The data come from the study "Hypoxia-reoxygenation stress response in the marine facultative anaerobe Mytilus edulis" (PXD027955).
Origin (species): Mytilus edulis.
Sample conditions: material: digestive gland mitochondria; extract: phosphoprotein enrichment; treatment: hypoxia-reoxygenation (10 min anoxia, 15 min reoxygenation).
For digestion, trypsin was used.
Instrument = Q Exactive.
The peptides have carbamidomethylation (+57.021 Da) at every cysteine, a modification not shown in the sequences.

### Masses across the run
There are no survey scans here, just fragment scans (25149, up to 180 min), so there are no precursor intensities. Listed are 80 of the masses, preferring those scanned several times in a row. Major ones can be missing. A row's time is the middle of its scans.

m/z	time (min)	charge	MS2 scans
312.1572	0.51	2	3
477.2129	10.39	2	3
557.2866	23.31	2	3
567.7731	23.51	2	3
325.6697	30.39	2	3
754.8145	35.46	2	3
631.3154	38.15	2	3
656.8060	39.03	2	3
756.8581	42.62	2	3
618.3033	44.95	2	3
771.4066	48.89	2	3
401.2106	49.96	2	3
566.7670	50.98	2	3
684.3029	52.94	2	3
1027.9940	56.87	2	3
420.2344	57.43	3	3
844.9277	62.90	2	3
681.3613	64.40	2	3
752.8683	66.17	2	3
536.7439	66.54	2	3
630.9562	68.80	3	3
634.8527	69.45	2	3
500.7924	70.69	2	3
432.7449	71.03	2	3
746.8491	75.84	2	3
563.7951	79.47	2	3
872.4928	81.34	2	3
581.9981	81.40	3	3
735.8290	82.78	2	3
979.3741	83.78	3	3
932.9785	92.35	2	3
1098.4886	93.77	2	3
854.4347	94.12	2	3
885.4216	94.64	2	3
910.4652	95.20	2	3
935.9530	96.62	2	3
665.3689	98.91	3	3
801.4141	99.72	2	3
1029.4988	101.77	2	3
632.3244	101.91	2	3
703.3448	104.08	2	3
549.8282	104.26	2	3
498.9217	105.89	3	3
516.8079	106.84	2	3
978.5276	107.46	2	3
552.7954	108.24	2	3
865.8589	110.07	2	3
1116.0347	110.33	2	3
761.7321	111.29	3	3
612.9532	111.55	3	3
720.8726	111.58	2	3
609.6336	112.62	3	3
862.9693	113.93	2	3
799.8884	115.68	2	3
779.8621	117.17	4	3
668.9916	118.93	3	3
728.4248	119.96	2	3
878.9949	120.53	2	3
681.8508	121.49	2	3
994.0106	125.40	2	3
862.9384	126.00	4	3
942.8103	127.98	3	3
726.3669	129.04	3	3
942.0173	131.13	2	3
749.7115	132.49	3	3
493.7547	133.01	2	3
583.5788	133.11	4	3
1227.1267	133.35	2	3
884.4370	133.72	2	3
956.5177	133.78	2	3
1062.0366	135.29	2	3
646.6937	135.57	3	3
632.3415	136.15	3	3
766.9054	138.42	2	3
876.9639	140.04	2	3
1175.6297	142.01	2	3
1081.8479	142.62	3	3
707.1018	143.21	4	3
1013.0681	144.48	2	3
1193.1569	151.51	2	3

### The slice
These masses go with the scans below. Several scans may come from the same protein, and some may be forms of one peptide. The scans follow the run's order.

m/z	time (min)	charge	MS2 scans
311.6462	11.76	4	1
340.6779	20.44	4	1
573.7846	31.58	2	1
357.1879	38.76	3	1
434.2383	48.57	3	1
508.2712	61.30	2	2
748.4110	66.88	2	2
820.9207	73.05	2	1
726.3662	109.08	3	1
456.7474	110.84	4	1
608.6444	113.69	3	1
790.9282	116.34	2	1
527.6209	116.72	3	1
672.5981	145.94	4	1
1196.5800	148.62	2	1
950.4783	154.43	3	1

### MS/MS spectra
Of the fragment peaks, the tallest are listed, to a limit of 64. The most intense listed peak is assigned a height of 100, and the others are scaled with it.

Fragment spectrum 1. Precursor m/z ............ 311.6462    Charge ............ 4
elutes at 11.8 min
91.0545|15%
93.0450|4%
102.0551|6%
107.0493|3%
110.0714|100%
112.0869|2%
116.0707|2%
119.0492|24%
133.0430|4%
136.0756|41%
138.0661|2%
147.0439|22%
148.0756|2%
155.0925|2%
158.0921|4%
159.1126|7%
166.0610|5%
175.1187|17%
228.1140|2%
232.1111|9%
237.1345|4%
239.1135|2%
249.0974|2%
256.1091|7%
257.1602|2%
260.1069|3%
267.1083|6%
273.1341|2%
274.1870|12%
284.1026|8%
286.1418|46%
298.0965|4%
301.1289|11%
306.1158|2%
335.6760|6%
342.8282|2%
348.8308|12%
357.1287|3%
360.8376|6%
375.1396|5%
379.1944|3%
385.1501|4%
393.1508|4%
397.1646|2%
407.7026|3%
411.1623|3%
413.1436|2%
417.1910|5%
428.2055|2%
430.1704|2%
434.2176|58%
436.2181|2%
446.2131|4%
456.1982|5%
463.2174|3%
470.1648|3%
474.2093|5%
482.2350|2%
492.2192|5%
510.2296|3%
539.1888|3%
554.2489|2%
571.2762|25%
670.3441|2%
What each peak is: 175.1187 is y1 | 274.1870 is y2 | 434.2176 is y3 | 571.2762 is y4 | 286.1418 is y4++ | 670.3441 is y5 | 335.6760 is y5++ | 379.1944 is y6++ | 407.7026 is y7++ | 360.8376 is y9+++ | 301.1289 is b2 | 430.1704 is b3 | 158.0921 is y1-NH3 | 257.1602 is y2-NH3 | 417.1910 is y3-NH3 | 554.2489 is y4-NH3 | 463.2174 is y8-H2O++ | 273.1341 is a2 | 232.1111 is CV-CO internal | 237.1345 is VH internal | 239.1135 is HE-CO internal | 249.0974 is HE-H2O internal | 260.1069 is CV internal | 267.1083 is HE internal | 298.0965 is HC internal | 397.1646 is VHC internal | 411.1623 is HEGS internal | 102.0551 is imm. E | 110.0714 is imm. H | 112.0869 is imm. R-NH3 | 133.0430 is imm. C(cam) | 136.0756 is imm. Y
Top candidate: YHEGSVHCVR
Confidence: near certain, 99%
Protein: Uncharacterized protein (MEDL_47722, A0A8S3TN38)

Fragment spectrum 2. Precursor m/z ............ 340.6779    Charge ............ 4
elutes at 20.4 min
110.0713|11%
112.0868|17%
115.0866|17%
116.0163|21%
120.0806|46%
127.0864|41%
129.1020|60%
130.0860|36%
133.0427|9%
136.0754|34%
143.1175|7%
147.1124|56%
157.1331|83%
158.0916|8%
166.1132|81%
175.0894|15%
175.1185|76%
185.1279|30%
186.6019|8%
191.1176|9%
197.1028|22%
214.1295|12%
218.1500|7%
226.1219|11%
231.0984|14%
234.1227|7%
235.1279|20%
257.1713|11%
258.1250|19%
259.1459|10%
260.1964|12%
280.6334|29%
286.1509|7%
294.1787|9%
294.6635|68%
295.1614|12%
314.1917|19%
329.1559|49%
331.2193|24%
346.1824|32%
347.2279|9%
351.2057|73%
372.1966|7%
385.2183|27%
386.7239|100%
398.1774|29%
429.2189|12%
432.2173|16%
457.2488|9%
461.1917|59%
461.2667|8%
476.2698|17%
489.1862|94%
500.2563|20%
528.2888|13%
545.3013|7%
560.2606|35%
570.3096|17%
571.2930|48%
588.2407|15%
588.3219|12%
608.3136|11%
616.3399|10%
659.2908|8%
What each peak is: 175.1185 is y1 | 331.2193 is y2 | 166.1132 is y2++ | 259.1459 is y4++ | 588.3219 is y5 | 294.6635 is y5++ | 351.2057 is y6++ | 386.7239 is y7++ | 214.1295 is b2 | 329.1559 is b3 | 489.1862 is b4 | 659.2908 is b6 | 158.0916 is y1-NH3 | 314.1917 is y2-NH3 | 429.2189 is y3-NH3 | 500.2563 is y4-NH3 | 570.3096 is y5-H2O | 571.2930 is y5-NH3 | 286.1509 is y5-NH3++ | 197.1028 is b2-NH3 | 461.1917 is a4 | 157.1331 is AI-CO internal | 185.1279 is AI internal | 112.0868 is imm. R-NH3 | 133.0427 is imm. C(cam)
Top candidate: GRDCVAIAADRR
Confidence: near certain, 99%
Protein: Proteasome subunit beta (MEDL_2024, A0A8S3PRZ5)

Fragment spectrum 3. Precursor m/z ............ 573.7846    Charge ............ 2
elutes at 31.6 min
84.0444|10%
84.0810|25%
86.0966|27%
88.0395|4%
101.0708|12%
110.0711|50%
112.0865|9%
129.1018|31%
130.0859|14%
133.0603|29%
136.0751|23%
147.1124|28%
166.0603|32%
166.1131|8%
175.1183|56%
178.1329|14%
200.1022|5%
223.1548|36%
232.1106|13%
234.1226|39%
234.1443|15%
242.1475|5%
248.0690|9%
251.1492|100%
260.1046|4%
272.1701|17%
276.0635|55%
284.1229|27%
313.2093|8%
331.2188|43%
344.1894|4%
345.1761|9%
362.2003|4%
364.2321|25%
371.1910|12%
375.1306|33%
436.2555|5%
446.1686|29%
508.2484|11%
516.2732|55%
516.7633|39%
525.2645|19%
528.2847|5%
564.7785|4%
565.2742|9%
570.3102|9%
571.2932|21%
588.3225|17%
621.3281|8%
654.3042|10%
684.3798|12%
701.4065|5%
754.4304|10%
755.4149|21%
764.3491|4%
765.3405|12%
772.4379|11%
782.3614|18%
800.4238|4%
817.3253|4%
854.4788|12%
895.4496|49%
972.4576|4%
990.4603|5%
Compared with scan 2, this peptide measures about 213.13 Da lighter. Recurring here: scan 2's y1, y2 and y5. Shifted by that mass: scan 2's b4 to 276.0635 (b2 here), b6 to 446.1686 (b4 here).
What each peak is: 175.1183 is y1 | 331.2188 is y2 | 588.3225 is y5 | 701.4065 is y6 | 772.4379 is y7 | 436.2555 is y8++ | 516.2732 is y9++ | 276.0635 is b2 | 375.1306 is b3 | 446.1686 is b4 | 972.4576 is b9 | 313.2093 is y2-H2O | 570.3102 is y5-H2O | 571.2932 is y5-NH3 | 684.3798 is y6-NH3 | 754.4304 is y7-H2O | 755.4149 is y7-NH3 | 854.4788 is y8-NH3 | 88.0395 is a1 | 248.0690 is a2 | 564.7785 is precursor-H2O++ | 565.2742 is precursor-NH3++ | 371.1910 is IAAD internal | 86.0966 is imm. L/I | 112.0865 is imm. R-NH3
Top candidate: DCVAIAADRR
Confidence: very likely, 90%
Protein: Proteasome subunit beta (MEDL_2024, A0A8S3PRZ5)

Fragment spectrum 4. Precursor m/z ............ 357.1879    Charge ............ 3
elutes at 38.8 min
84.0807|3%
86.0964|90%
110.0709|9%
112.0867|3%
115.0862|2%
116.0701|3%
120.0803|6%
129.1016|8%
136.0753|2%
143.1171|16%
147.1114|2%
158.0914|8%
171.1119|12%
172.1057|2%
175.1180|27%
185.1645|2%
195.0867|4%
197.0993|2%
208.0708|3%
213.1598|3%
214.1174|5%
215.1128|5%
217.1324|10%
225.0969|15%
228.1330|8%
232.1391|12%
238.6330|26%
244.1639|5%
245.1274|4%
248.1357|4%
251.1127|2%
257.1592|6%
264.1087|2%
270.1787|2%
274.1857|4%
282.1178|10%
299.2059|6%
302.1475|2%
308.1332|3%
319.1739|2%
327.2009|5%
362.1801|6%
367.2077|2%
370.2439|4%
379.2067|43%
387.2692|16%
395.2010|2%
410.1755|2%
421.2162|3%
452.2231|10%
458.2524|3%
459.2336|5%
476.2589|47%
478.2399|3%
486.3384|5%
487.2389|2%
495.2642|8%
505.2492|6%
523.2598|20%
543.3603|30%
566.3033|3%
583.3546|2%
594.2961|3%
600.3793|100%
What each peak is: 175.1180 is y1 | 232.1391 is y2 | 379.2067 is y3 | 476.2589 is y4 | 238.6330 is y4++ | 225.0969 is b2 | 282.1178 is b3 | 395.2010 is b4 | 452.2231 is b5 | 523.2598 is b6 | 594.2961 is b7 | 158.0914 is y1-NH3 | 215.1128 is y2-NH3 | 362.1801 is y3-NH3 | 459.2336 is y4-NH3 | 264.1087 is b3-H2O | 505.2492 is b6-H2O | 197.0993 is a2 | 367.2077 is a4 | 495.2642 is a6 | 566.3033 is a7 | 143.1171 is GL-CO internal | 171.1119 is GL internal | 195.0867 is HG internal | 217.1324 is PF-CO internal | 228.1330 is GLG internal | 245.1274 is PF internal | 302.1475 is PFG internal | 86.0964 is imm. L/I | 110.0709 is imm. H | 112.0867 is imm. R-NH3 | 120.0803 is imm. F
Top candidate: SHGLGAAPFGR
Confidence: near certain, 99%
Protein: Uncharacterized protein (MEDL_47722, A0A8S3TN38)

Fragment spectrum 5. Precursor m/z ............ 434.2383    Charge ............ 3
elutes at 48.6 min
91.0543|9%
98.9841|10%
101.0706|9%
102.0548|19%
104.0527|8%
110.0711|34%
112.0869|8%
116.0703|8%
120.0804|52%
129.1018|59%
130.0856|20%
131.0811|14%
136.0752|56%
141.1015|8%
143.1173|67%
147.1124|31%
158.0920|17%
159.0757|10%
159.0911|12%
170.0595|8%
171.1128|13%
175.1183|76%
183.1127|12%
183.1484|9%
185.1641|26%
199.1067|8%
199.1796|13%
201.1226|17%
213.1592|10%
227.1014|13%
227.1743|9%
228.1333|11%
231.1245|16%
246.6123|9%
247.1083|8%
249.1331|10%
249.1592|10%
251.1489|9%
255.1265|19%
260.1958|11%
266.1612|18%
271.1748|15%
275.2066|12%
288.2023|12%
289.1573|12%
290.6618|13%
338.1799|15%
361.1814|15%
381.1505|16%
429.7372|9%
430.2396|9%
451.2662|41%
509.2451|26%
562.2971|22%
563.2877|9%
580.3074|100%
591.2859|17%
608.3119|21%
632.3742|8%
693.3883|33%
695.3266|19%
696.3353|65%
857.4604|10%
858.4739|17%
What each peak is: 175.1183 is y1 | 288.2023 is y2 | 451.2662 is y3 | 580.3074 is y4 | 290.6618 is y4++ | 693.3883 is y5 | 266.1612 is b2 | 509.2451 is b4 | 255.1265 is b4++ | 608.3119 is b5 | 158.0920 is y1-NH3 | 271.1748 is y2-NH3 | 562.2971 is y4-H2O | 563.2877 is y4-NH3 | 249.1331 is b2-NH3 | 246.6123 is b4-NH3++ | 591.2859 is b5-NH3 | 185.1641 is VI-CO internal | 213.1592 is VI internal | 381.1505 is HQD internal | 101.0706 is imm. Q | 102.0548 is imm. E | 110.0711 is imm. H | 112.0869 is imm. R-NH3 | 136.0752 is imm. Y
Top candidate: KHQDVIEYLR
Confidence: near certain, 99%
Protein: Palmitoyltransferase (MEDL_30590, A0A8S3SEB9)

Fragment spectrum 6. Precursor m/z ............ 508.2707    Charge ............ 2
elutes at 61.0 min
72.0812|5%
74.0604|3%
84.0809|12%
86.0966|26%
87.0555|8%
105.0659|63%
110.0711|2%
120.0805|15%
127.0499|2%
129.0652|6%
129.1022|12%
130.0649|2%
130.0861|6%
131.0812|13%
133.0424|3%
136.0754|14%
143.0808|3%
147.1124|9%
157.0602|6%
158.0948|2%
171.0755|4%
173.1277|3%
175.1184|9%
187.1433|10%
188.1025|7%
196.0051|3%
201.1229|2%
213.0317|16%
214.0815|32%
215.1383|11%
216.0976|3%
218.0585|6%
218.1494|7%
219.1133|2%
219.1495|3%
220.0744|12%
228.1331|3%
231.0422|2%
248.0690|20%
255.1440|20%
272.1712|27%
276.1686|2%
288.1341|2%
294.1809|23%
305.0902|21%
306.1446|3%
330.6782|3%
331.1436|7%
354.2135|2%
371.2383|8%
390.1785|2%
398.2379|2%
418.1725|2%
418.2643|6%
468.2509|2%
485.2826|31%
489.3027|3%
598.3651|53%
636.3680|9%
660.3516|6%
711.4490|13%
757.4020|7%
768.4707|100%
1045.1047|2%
What each peak is: 175.1184 is y1 | 272.1712 is y2 | 371.2383 is y3 | 485.2826 is y4 | 598.3651 is y5 | 711.4490 is y6 | 768.4707 is y7 | 248.0690 is b2 | 305.0902 is b3 | 418.1725 is b4 | 255.1440 is y2-NH3 | 354.2135 is y3-NH3 | 468.2509 is y4-NH3 | 220.0744 is a2 | 390.1785 is a4 | 218.0585 is CG internal | 228.1331 is LN internal | 331.1436 is CGL internal | 398.2379 is GLLN internal | 72.0812 is imm. V | 86.0966 is imm. L/I | 87.0555 is imm. N | 133.0424 is imm. C(cam)
Top candidate: SCGLLNVPR
Confidence: near certain, 99%
Protein: Uncharacterized protein (MEDL_47722, A0A8S3TN38)

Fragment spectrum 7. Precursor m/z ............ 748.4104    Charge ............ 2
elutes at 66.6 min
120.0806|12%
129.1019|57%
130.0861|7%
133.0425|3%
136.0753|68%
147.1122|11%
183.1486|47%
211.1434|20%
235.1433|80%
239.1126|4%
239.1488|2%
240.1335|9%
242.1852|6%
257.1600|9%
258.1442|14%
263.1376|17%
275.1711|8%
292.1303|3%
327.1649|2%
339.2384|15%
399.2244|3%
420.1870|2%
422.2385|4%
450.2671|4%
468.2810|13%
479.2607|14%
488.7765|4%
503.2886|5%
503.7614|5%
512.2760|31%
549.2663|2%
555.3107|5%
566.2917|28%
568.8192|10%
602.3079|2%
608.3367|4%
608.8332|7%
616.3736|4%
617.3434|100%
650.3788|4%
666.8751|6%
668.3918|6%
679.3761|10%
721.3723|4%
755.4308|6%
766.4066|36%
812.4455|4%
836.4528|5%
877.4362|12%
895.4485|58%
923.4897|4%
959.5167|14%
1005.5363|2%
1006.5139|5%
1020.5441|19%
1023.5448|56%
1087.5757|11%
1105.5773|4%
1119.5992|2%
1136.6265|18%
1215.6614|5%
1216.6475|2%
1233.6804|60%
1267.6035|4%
What each peak is: 147.1122 is y1 | 275.1711 is y2 | 422.2385 is y3 | 479.2607 is y4 | 566.2917 is y5 | 679.3761 is y6 | 766.4066 is y7 | 895.4485 is y8 | 1023.5448 is y9 | 512.2760 is y9++ | 1136.6265 is y10 | 568.8192 is y10++ | 1233.6804 is y11 | 617.3434 is y11++ | 666.8751 is y12++ | 263.1376 is b2 | 129.1019 is y1-H2O | 130.0861 is y1-NH3 | 257.1600 is y2-H2O | 258.1442 is y2-NH3 | 549.2663 is y5-NH3 | 877.4362 is y8-H2O | 1005.5363 is y9-H2O | 1006.5139 is y9-NH3 | 503.7614 is y9-NH3++ | 1119.5992 is y10-NH3 | 1215.6614 is y11-H2O | 1216.6475 is y11-NH3 | 608.3367 is y11-H2O++ | 608.8332 is y11-NH3++ | 235.1433 is a2 | 183.1486 is PL-CO internal | 211.1434 is PL internal | 242.1852 is LK internal | 292.1303 is SGF internal | 339.2384 is PLK internal | 420.1870 is SGFQ internal | 468.2810 is PLKE internal | 555.3107 is PLKES internal | 668.3918 is PLKESI internal | 120.0806 is imm. F | 136.0753 is imm. Y
Top candidate: YVPLKESISGFQK
Confidence: near certain, 99%
Protein: ATP synthase subunit beta (MEDL_31158, A0A8S3S6H1)

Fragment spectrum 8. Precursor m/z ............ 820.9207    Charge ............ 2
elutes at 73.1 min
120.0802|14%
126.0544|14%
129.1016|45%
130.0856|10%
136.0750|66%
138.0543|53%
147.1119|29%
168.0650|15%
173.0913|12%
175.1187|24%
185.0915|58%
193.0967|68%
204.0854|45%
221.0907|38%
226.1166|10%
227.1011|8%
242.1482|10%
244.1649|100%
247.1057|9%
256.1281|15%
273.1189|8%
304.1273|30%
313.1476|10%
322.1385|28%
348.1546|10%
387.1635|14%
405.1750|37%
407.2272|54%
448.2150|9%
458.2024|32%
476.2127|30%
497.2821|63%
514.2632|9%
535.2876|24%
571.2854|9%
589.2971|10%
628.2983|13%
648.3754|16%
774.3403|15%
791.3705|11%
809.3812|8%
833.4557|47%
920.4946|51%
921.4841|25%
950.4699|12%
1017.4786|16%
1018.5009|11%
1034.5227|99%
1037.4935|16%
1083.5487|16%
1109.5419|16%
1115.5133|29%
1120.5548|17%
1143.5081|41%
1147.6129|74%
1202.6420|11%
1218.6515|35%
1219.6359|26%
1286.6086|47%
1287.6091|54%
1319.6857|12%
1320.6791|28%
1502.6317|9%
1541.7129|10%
What each peak is: 147.1119 is y1 | 244.1649 is y2 | 407.2272 is y3 | 535.2876 is y4 | 648.3754 is y5 | 833.4557 is y7 | 920.4946 is y8 | 1034.5227 is y9 | 1147.6129 is y10 | 1218.6515 is y11 | 1319.6857 is y12 | 221.0907 is b2 | 322.1385 is b3 | 129.1016 is y1-H2O | 130.0856 is y1-NH3 | 304.1273 is b3-H2O | 405.1750 is b4-H2O | 476.2127 is b5-H2O | 589.2971 is b6-H2O | 791.3705 is b8-NH3 | 193.0967 is a2 | 173.0913 is TA internal | 242.1482 is QL internal | 273.1189 is SGQ internal | 387.1635 is NSGQ internal | 136.0750 is imm. Y
Top candidate: GYTTALNSGQLQYPK
Confidence: near certain, 99%
Protein: Uncharacterized protein (MEDL_47722, A0A8S3TN38)

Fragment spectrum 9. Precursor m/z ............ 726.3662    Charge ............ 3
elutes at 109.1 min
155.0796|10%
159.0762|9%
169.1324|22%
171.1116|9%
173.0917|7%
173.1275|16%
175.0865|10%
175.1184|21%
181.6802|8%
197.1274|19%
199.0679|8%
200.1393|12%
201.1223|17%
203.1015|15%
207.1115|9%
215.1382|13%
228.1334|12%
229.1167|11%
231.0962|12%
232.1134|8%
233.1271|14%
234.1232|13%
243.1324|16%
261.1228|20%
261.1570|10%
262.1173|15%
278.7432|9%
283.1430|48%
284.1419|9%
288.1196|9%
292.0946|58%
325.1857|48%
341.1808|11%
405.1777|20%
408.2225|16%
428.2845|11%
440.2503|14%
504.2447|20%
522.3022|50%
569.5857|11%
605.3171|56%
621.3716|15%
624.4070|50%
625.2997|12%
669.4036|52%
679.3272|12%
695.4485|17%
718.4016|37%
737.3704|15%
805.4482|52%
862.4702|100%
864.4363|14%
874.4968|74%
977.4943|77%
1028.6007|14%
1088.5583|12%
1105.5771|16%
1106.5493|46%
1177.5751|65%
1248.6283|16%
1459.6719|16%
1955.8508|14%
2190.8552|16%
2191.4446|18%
What each peak is: 175.1184 is y1 | 522.3022 is y4 | 621.3716 is y5 | 805.4482 is y7 | 862.4702 is y8 | 977.4943 is y9 | 1106.5493 is y10 | 1177.5751 is y11 | 1248.6283 is y12 | 292.0946 is b3 | 405.1777 is b4 | 504.2447 is b5 | 341.1808 is b4-CH4SO | 440.2503 is b5-CH4SO | 325.1857 is PVQ internal
Top candidate: SGM(ox)LVPVQTAAEDGPSVFSLR
Confidence: near certain, 99%
Protein: Palmitoyltransferase (MEDL_30590, A0A8S3SEB9)

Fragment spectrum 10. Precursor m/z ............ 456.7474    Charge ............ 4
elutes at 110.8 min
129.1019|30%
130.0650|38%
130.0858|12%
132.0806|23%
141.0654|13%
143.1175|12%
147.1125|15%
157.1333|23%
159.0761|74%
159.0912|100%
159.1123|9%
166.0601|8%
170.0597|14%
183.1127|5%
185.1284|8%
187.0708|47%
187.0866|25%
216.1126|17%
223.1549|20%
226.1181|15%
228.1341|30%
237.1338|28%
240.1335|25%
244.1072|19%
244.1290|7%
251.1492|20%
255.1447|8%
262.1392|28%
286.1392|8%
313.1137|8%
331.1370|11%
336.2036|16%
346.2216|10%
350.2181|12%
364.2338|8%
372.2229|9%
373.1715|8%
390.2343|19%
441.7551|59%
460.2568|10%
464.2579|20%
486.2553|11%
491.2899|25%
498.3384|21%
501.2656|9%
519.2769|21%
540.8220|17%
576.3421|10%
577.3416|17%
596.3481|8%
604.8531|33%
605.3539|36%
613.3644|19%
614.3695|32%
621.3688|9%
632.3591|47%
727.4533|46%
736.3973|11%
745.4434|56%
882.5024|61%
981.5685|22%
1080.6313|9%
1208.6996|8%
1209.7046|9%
What each peak is: 147.1125 is y1 | 262.1392 is y2 | 390.2343 is y3 | 519.2769 is y4 | 632.3591 is y5 | 745.4434 is y6 | 882.5024 is y7 | 441.7551 is y7++ | 981.5685 is y8 | 491.2899 is y8++ | 1080.6313 is y9 | 540.8220 is y9++ | 576.3421 is y10++ | 1208.6996 is y11 | 604.8531 is y11++ | 187.0708 is b2 | 286.1392 is b3 | 373.1715 is b4 | 129.1019 is y1-H2O | 130.0858 is y1-NH3 | 244.1290 is y2-H2O | 372.2229 is y3-H2O | 501.2656 is y4-H2O | 159.0761 is a2 | 216.1126 is GW-CO internal | 223.1549 is HI-CO internal | 228.1341 is GAV internal | 237.1338 is VH internal | 244.1072 is GW internal | 251.1492 is HI internal | 331.1370 is SGW internal | 336.2036 is VVH internal | 350.2181 is VHI internal | 364.2338 is HII internal | 486.2553 is IEKD internal | 159.0912 is imm. W | 605.3539 is y11++ iso1 | 1209.7046 is y11 iso1
Top candidate: DAVSGWGAVVHIIEKDK
Confidence: near certain, 99%
Protein: Proteasome subunit beta (MEDL_2024, A0A8S3PRZ5)

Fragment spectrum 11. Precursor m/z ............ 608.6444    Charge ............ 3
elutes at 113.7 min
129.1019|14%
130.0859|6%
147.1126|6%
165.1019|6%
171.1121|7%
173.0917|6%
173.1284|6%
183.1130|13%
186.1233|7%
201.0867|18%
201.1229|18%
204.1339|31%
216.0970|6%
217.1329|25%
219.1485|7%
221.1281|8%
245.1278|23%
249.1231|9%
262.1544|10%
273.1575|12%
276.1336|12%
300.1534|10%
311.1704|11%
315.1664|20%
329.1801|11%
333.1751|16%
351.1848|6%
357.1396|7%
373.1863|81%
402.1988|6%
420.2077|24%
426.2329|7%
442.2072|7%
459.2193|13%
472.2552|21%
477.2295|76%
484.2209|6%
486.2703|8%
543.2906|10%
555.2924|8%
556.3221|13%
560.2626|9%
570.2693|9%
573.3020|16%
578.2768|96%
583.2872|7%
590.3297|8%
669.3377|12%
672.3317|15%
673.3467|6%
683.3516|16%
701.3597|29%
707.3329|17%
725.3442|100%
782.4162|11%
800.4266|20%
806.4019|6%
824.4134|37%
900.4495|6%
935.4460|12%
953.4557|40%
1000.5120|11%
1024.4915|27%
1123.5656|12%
What each peak is: 147.1126 is y1 | 204.1339 is y2 | 333.1751 is y3 | 420.2077 is y4 | 477.2295 is y5 | 578.2768 is y6 | 725.3442 is y7 | 824.4134 is y8 | 953.4557 is y9 | 1024.4915 is y10 | 1123.5656 is y11 | 201.1229 is b2 | 329.1801 is b3 | 426.2329 is b4 | 573.3020 is b5 | 701.3597 is b6 | 800.4266 is b7 | 1000.5120 is b9 | 129.1019 is y1-H2O | 130.0859 is y1-NH3 | 186.1233 is y2-H2O | 315.1664 is y3-H2O | 402.1988 is y4-H2O | 459.2193 is y5-H2O | 560.2626 is y6-H2O | 707.3329 is y7-H2O | 806.4019 is y8-H2O | 935.4460 is y9-H2O | 183.1130 is b2-H2O | 311.1704 is b3-H2O | 555.2924 is b5-H2O | 683.3516 is b6-H2O | 782.4162 is b7-H2O | 173.1284 is a2 | 171.1121 is VA internal | 173.0917 is AE-CO internal | 201.0867 is AE internal | 216.0970 is SQ internal | 217.1329 is PF-CO internal | 221.1281 is FT-CO internal | 245.1278 is PF internal | 249.1231 is FT internal | 276.1336 is FQ internal | 300.1534 is VAE internal | 373.1863 is QPF internal | 472.2552 is PFQV internal | 543.2906 is PFQVA internal | 672.3317 is PFQVAE internal
Top candidate: LSQPFQVAEVFTGSEGK
Confidence: near certain, 99%
Protein: ATP synthase subunit beta (MEDL_31158, A0A8S3S6H1)

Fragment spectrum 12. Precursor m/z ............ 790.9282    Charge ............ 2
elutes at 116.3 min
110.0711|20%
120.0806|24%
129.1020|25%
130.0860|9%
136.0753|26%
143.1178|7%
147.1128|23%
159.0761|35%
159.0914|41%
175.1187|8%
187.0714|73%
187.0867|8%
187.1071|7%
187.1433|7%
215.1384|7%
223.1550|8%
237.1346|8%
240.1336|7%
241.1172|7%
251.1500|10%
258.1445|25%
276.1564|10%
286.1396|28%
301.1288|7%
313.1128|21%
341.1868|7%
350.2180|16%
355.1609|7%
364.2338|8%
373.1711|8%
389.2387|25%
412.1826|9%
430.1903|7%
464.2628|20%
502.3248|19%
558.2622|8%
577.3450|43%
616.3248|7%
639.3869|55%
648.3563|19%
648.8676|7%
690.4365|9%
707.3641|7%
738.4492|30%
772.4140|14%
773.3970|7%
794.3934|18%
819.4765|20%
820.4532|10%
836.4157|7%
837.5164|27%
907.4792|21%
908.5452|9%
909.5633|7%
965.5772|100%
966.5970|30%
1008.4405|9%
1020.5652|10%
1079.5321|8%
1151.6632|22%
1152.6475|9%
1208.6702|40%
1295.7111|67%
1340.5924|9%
Compared with scan 10, the neutral mass is about 243.12 Da lighter. Recurring here: that scan's b2, b3, b4 and y1. Moved by the same mass: that scan's y4 to 276.1564 (y2 here), y5 to 389.2387 (y3 here), y6 to 502.3248 (y4 here), y7 to 639.3869 (y5 here), y8 to 738.4492 (y6 here).
What each peak is: 147.1128 is y1 | 276.1564 is y2 | 389.2387 is y3 | 502.3248 is y4 | 639.3869 is y5 | 738.4492 is y6 | 837.5164 is y7 | 908.5452 is y8 | 965.5772 is y9 | 1151.6632 is y10 | 1208.6702 is y11 | 1295.7111 is y12 | 648.3563 is y12++ | 187.0714 is b2 | 286.1396 is b3 | 373.1711 is b4 | 430.1903 is b5 | 1079.5321 is b11 | 129.1020 is y1-H2O | 130.0860 is y1-NH3 | 355.1609 is b4-H2O | 412.1826 is b5-H2O | 159.0761 is a2 | 258.1445 is a3 | 187.1071 is VS internal | 223.1550 is HI-CO internal | 237.1346 is VH internal | 251.1500 is HI internal | 301.1288 is GWG internal | 350.2180 is VHI internal | 364.2338 is HII internal | 110.0711 is imm. H | 159.0914 is imm. W
Top candidate: DAVSGWGAVVHIIEK
Confidence: near certain, 99%
Protein: Proteasome subunit beta (MEDL_2024, A0A8S3PRZ5)

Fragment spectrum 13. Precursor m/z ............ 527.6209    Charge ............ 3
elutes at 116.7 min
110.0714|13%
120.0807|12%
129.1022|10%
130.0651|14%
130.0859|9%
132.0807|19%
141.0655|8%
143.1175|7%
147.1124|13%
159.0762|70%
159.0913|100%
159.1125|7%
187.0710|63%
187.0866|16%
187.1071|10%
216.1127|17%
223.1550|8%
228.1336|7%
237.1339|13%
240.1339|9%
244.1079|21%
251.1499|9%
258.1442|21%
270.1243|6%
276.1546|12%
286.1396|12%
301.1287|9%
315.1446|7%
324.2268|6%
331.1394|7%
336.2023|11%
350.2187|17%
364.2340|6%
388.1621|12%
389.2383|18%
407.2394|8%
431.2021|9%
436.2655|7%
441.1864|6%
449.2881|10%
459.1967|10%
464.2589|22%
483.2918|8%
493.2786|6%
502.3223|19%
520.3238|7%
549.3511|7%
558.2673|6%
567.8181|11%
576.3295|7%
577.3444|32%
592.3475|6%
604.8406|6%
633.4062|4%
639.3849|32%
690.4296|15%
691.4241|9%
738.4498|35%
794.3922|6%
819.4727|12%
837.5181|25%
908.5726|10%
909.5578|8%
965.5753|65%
Same neutral mass as scan 12, in a different charge state and at about the same time. Shared peaks include scan 12's y1, y2, y3, y4, y5, y6, y7 and y9.
What each peak is: 147.1124 is y1 | 276.1546 is y2 | 389.2383 is y3 | 502.3223 is y4 | 639.3849 is y5 | 738.4498 is y6 | 837.5181 is y7 | 965.5753 is y9 | 483.2918 is y9++ | 576.3295 is y10++ | 604.8406 is y11++ | 187.0710 is b2 | 286.1396 is b3 | 129.1022 is y1-H2O | 130.0859 is y1-NH3 | 567.8181 is y10-NH3++ | 159.0762 is a2 | 258.1442 is a3 | 159.1125 is VS-CO internal | 187.1071 is VS internal | 216.1127 is GW-CO internal | 223.1550 is HI-CO internal | 228.1336 is GAV internal | 237.1339 is VH internal | 244.1079 is GW internal | 251.1499 is HI internal | 301.1287 is GWG internal | 315.1446 is WGA internal | 331.1394 is SGW internal | 336.2023 is VVH internal | 350.2187 is VHI internal | 364.2340 is HII internal | 388.1621 is SGWG internal | 407.2394 is AVVH internal | 449.2881 is VVHI internal | 493.2786 is HIIE internal | 110.0714 is imm. H | 159.0913 is imm. W
Top candidate: DAVSGWGAVVHIIEK
Confidence: near certain, 99%
Protein: Proteasome subunit beta (MEDL_2024, A0A8S3PRZ5)

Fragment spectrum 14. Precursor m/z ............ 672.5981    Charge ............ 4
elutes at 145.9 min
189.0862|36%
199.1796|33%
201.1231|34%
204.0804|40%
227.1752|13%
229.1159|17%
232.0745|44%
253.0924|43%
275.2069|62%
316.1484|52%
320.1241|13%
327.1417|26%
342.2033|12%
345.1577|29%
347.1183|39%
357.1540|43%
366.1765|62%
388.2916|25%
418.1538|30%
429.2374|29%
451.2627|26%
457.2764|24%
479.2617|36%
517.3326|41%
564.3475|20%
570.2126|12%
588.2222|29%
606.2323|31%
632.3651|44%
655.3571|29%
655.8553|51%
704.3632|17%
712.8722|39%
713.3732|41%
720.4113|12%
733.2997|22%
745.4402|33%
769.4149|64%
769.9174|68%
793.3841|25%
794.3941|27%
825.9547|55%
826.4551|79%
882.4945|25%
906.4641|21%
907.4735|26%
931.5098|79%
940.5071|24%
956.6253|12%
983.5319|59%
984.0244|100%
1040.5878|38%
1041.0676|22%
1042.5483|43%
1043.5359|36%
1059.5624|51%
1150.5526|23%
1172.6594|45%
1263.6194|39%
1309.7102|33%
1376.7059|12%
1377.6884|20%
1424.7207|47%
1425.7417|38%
What each peak is: none
Top candidate: no confident match

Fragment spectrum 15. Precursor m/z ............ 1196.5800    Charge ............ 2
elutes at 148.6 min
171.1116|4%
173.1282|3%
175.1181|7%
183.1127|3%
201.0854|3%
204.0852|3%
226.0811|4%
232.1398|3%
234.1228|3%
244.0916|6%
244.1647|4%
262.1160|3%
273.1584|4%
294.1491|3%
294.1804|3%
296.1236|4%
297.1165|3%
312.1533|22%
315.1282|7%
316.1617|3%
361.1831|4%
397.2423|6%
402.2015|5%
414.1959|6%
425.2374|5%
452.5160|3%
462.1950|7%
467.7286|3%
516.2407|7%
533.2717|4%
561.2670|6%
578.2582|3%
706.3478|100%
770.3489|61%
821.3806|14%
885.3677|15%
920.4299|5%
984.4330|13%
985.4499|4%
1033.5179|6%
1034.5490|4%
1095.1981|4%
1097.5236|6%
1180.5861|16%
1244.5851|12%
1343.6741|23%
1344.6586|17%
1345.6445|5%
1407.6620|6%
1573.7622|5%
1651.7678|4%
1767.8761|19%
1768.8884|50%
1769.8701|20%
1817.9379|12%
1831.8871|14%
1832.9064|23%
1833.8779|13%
What each peak is: 175.1181 is y1 | 770.3489 is y6 | 885.3677 is y7 | 984.4330 is y8 | 1097.5236 is y9 | 1244.5851 is y10 | 1407.6620 is y11 | 1831.8871 is y15 | 171.1116 is b2 | 414.1959 is b4 | 561.2670 is b5 | 706.3478 is y6-CH4SO | 1180.5861 is y10-CH4SO | 1767.8761 is y15-CH4SO | 533.2717 is a5 | 297.1165 is AEN-H2O internal | 312.1533 is PVD internal | 315.1282 is AEN internal | 425.2374 is PVDI internal | 462.1950 is AENF internal
Top candidate: VAENFPVDIYFLVDPSYTM(ox)R
Confidence: near certain, 99%
Protein: Integrin beta (MEDL_40100, A0A8S3T154)

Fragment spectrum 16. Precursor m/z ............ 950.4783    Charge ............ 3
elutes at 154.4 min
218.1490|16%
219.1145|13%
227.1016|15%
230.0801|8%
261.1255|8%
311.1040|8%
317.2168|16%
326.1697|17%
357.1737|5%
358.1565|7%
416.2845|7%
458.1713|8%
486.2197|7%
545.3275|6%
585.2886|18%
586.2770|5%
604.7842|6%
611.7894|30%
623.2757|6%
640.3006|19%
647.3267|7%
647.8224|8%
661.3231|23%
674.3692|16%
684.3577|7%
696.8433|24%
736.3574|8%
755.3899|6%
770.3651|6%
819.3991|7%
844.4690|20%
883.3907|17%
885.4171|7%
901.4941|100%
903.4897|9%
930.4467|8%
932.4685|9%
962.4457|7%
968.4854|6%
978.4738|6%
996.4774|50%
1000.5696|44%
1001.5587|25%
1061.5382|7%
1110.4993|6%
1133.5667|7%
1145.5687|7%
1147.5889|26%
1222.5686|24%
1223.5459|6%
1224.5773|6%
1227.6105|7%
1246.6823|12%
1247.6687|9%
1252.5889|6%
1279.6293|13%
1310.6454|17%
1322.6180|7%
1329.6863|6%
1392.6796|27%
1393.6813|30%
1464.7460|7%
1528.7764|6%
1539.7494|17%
What each peak is: 218.1490 is y2 | 317.2168 is y3 | 416.2845 is y4 | 545.3275 is y5 | 674.3692 is y6 | 844.4690 is y8 | 901.4941 is y9 | 1000.5696 is y10 | 1147.5889 is y11 | 1310.6454 is y12 | 1528.7764 is y14 | 261.1255 is b2 | 883.3907 is b8 | 996.4774 is b9 | 1222.5686 is b11 | 611.7894 is b11++ | 661.3231 is b12++ | 1392.6796 is b13 | 696.8433 is b13++ | 1539.7494 is b14 | 770.3651 is b14++ | 647.3267 is y12-NH3++ | 819.3991 is b8-CH4SO | 978.4738 is b9-H2O | 968.4854 is a9 | 227.1016 is PE internal | 311.1040 is YM(ox) internal | 326.1697 is PEV internal | 357.1737 is GGIE internal | 358.1565 is ELD internal | 458.1713 is FYM(ox) internal | 647.8224 is y12-NH3++ iso1 | 1393.6813 is b13 iso1
Top candidate: IM(ox)AGELDHLPEVAFYM(ox)VGGIEEVVAK
Confidence: near certain, 99%
Protein: ATP synthase subunit beta (MEDL_31158, A0A8S3S6H1)

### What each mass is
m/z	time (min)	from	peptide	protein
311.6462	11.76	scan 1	YHEGSVHCVR	Uncharacterized protein (A0A8S3TN38)
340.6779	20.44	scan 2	GRDCVAIAADRR	Proteasome subunit beta (A0A8S3PRZ5)
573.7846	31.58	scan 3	DCVAIAADRR	Proteasome subunit beta (A0A8S3PRZ5)
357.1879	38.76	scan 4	SHGLGAAPFGR	Uncharacterized protein (A0A8S3TN38)
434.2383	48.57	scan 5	KHQDVIEYLR	Palmitoyltransferase (A0A8S3SEB9)
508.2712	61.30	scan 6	SCGLLNVPR	Uncharacterized protein (A0A8S3TN38)
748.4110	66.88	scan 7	YVPLKESISGFQK	ATP synthase subunit beta (A0A8S3S6H1)
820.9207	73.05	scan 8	GYTTALNSGQLQYPK	Uncharacterized protein (A0A8S3TN38)
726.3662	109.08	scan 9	SGM(ox)LVPVQTAAEDGPSVFSLR	Palmitoyltransferase (A0A8S3SEB9)
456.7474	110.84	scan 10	DAVSGWGAVVHIIEKDK	Proteasome subunit beta (A0A8S3PRZ5)
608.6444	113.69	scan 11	LSQPFQVAEVFTGSEGK	ATP synthase subunit beta (A0A8S3S6H1)
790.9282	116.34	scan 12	DAVSGWGAVVHIIEK	Proteasome subunit beta (A0A8S3PRZ5)
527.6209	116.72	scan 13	DAVSGWGAVVHIIEK	Proteasome subunit beta (A0A8S3PRZ5)
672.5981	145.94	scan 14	no label	-
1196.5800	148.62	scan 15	VAENFPVDIYFLVDPSYTM(ox)R	Integrin beta (A0A8S3T154)
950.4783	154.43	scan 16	IM(ox)AGELDHLPEVAFYM(ox)VGGIEEVVAK	ATP synthase subunit beta (A0A8S3S6H1)

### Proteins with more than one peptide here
- Scans 1, 4, 6 and 8: 4 peptides of Uncharacterized protein (MEDL_47722, A0A8S3TN38). These scans cover residues 217-231, 477-486, 522-532 and 868-876 of its 1950 residues.
- Scans 2, 3, 10, 12 and 13: 4 peptides of Proteasome subunit beta (MEDL_2024, A0A8S3PRZ5). These scans cover residues 16-27 and 178-194 of its 205 residues.
- Scans 5 and 9: 2 peptides of Palmitoyltransferase (MEDL_30590, A0A8S3SEB9). These scans cover residues 40-60 and 243-252 of its 524 residues.
- Scans 7, 11 and 16: 3 peptides of ATP synthase subunit beta (MEDL_31158, A0A8S3S6H1). These scans cover residues 442-497 of its 506 residues.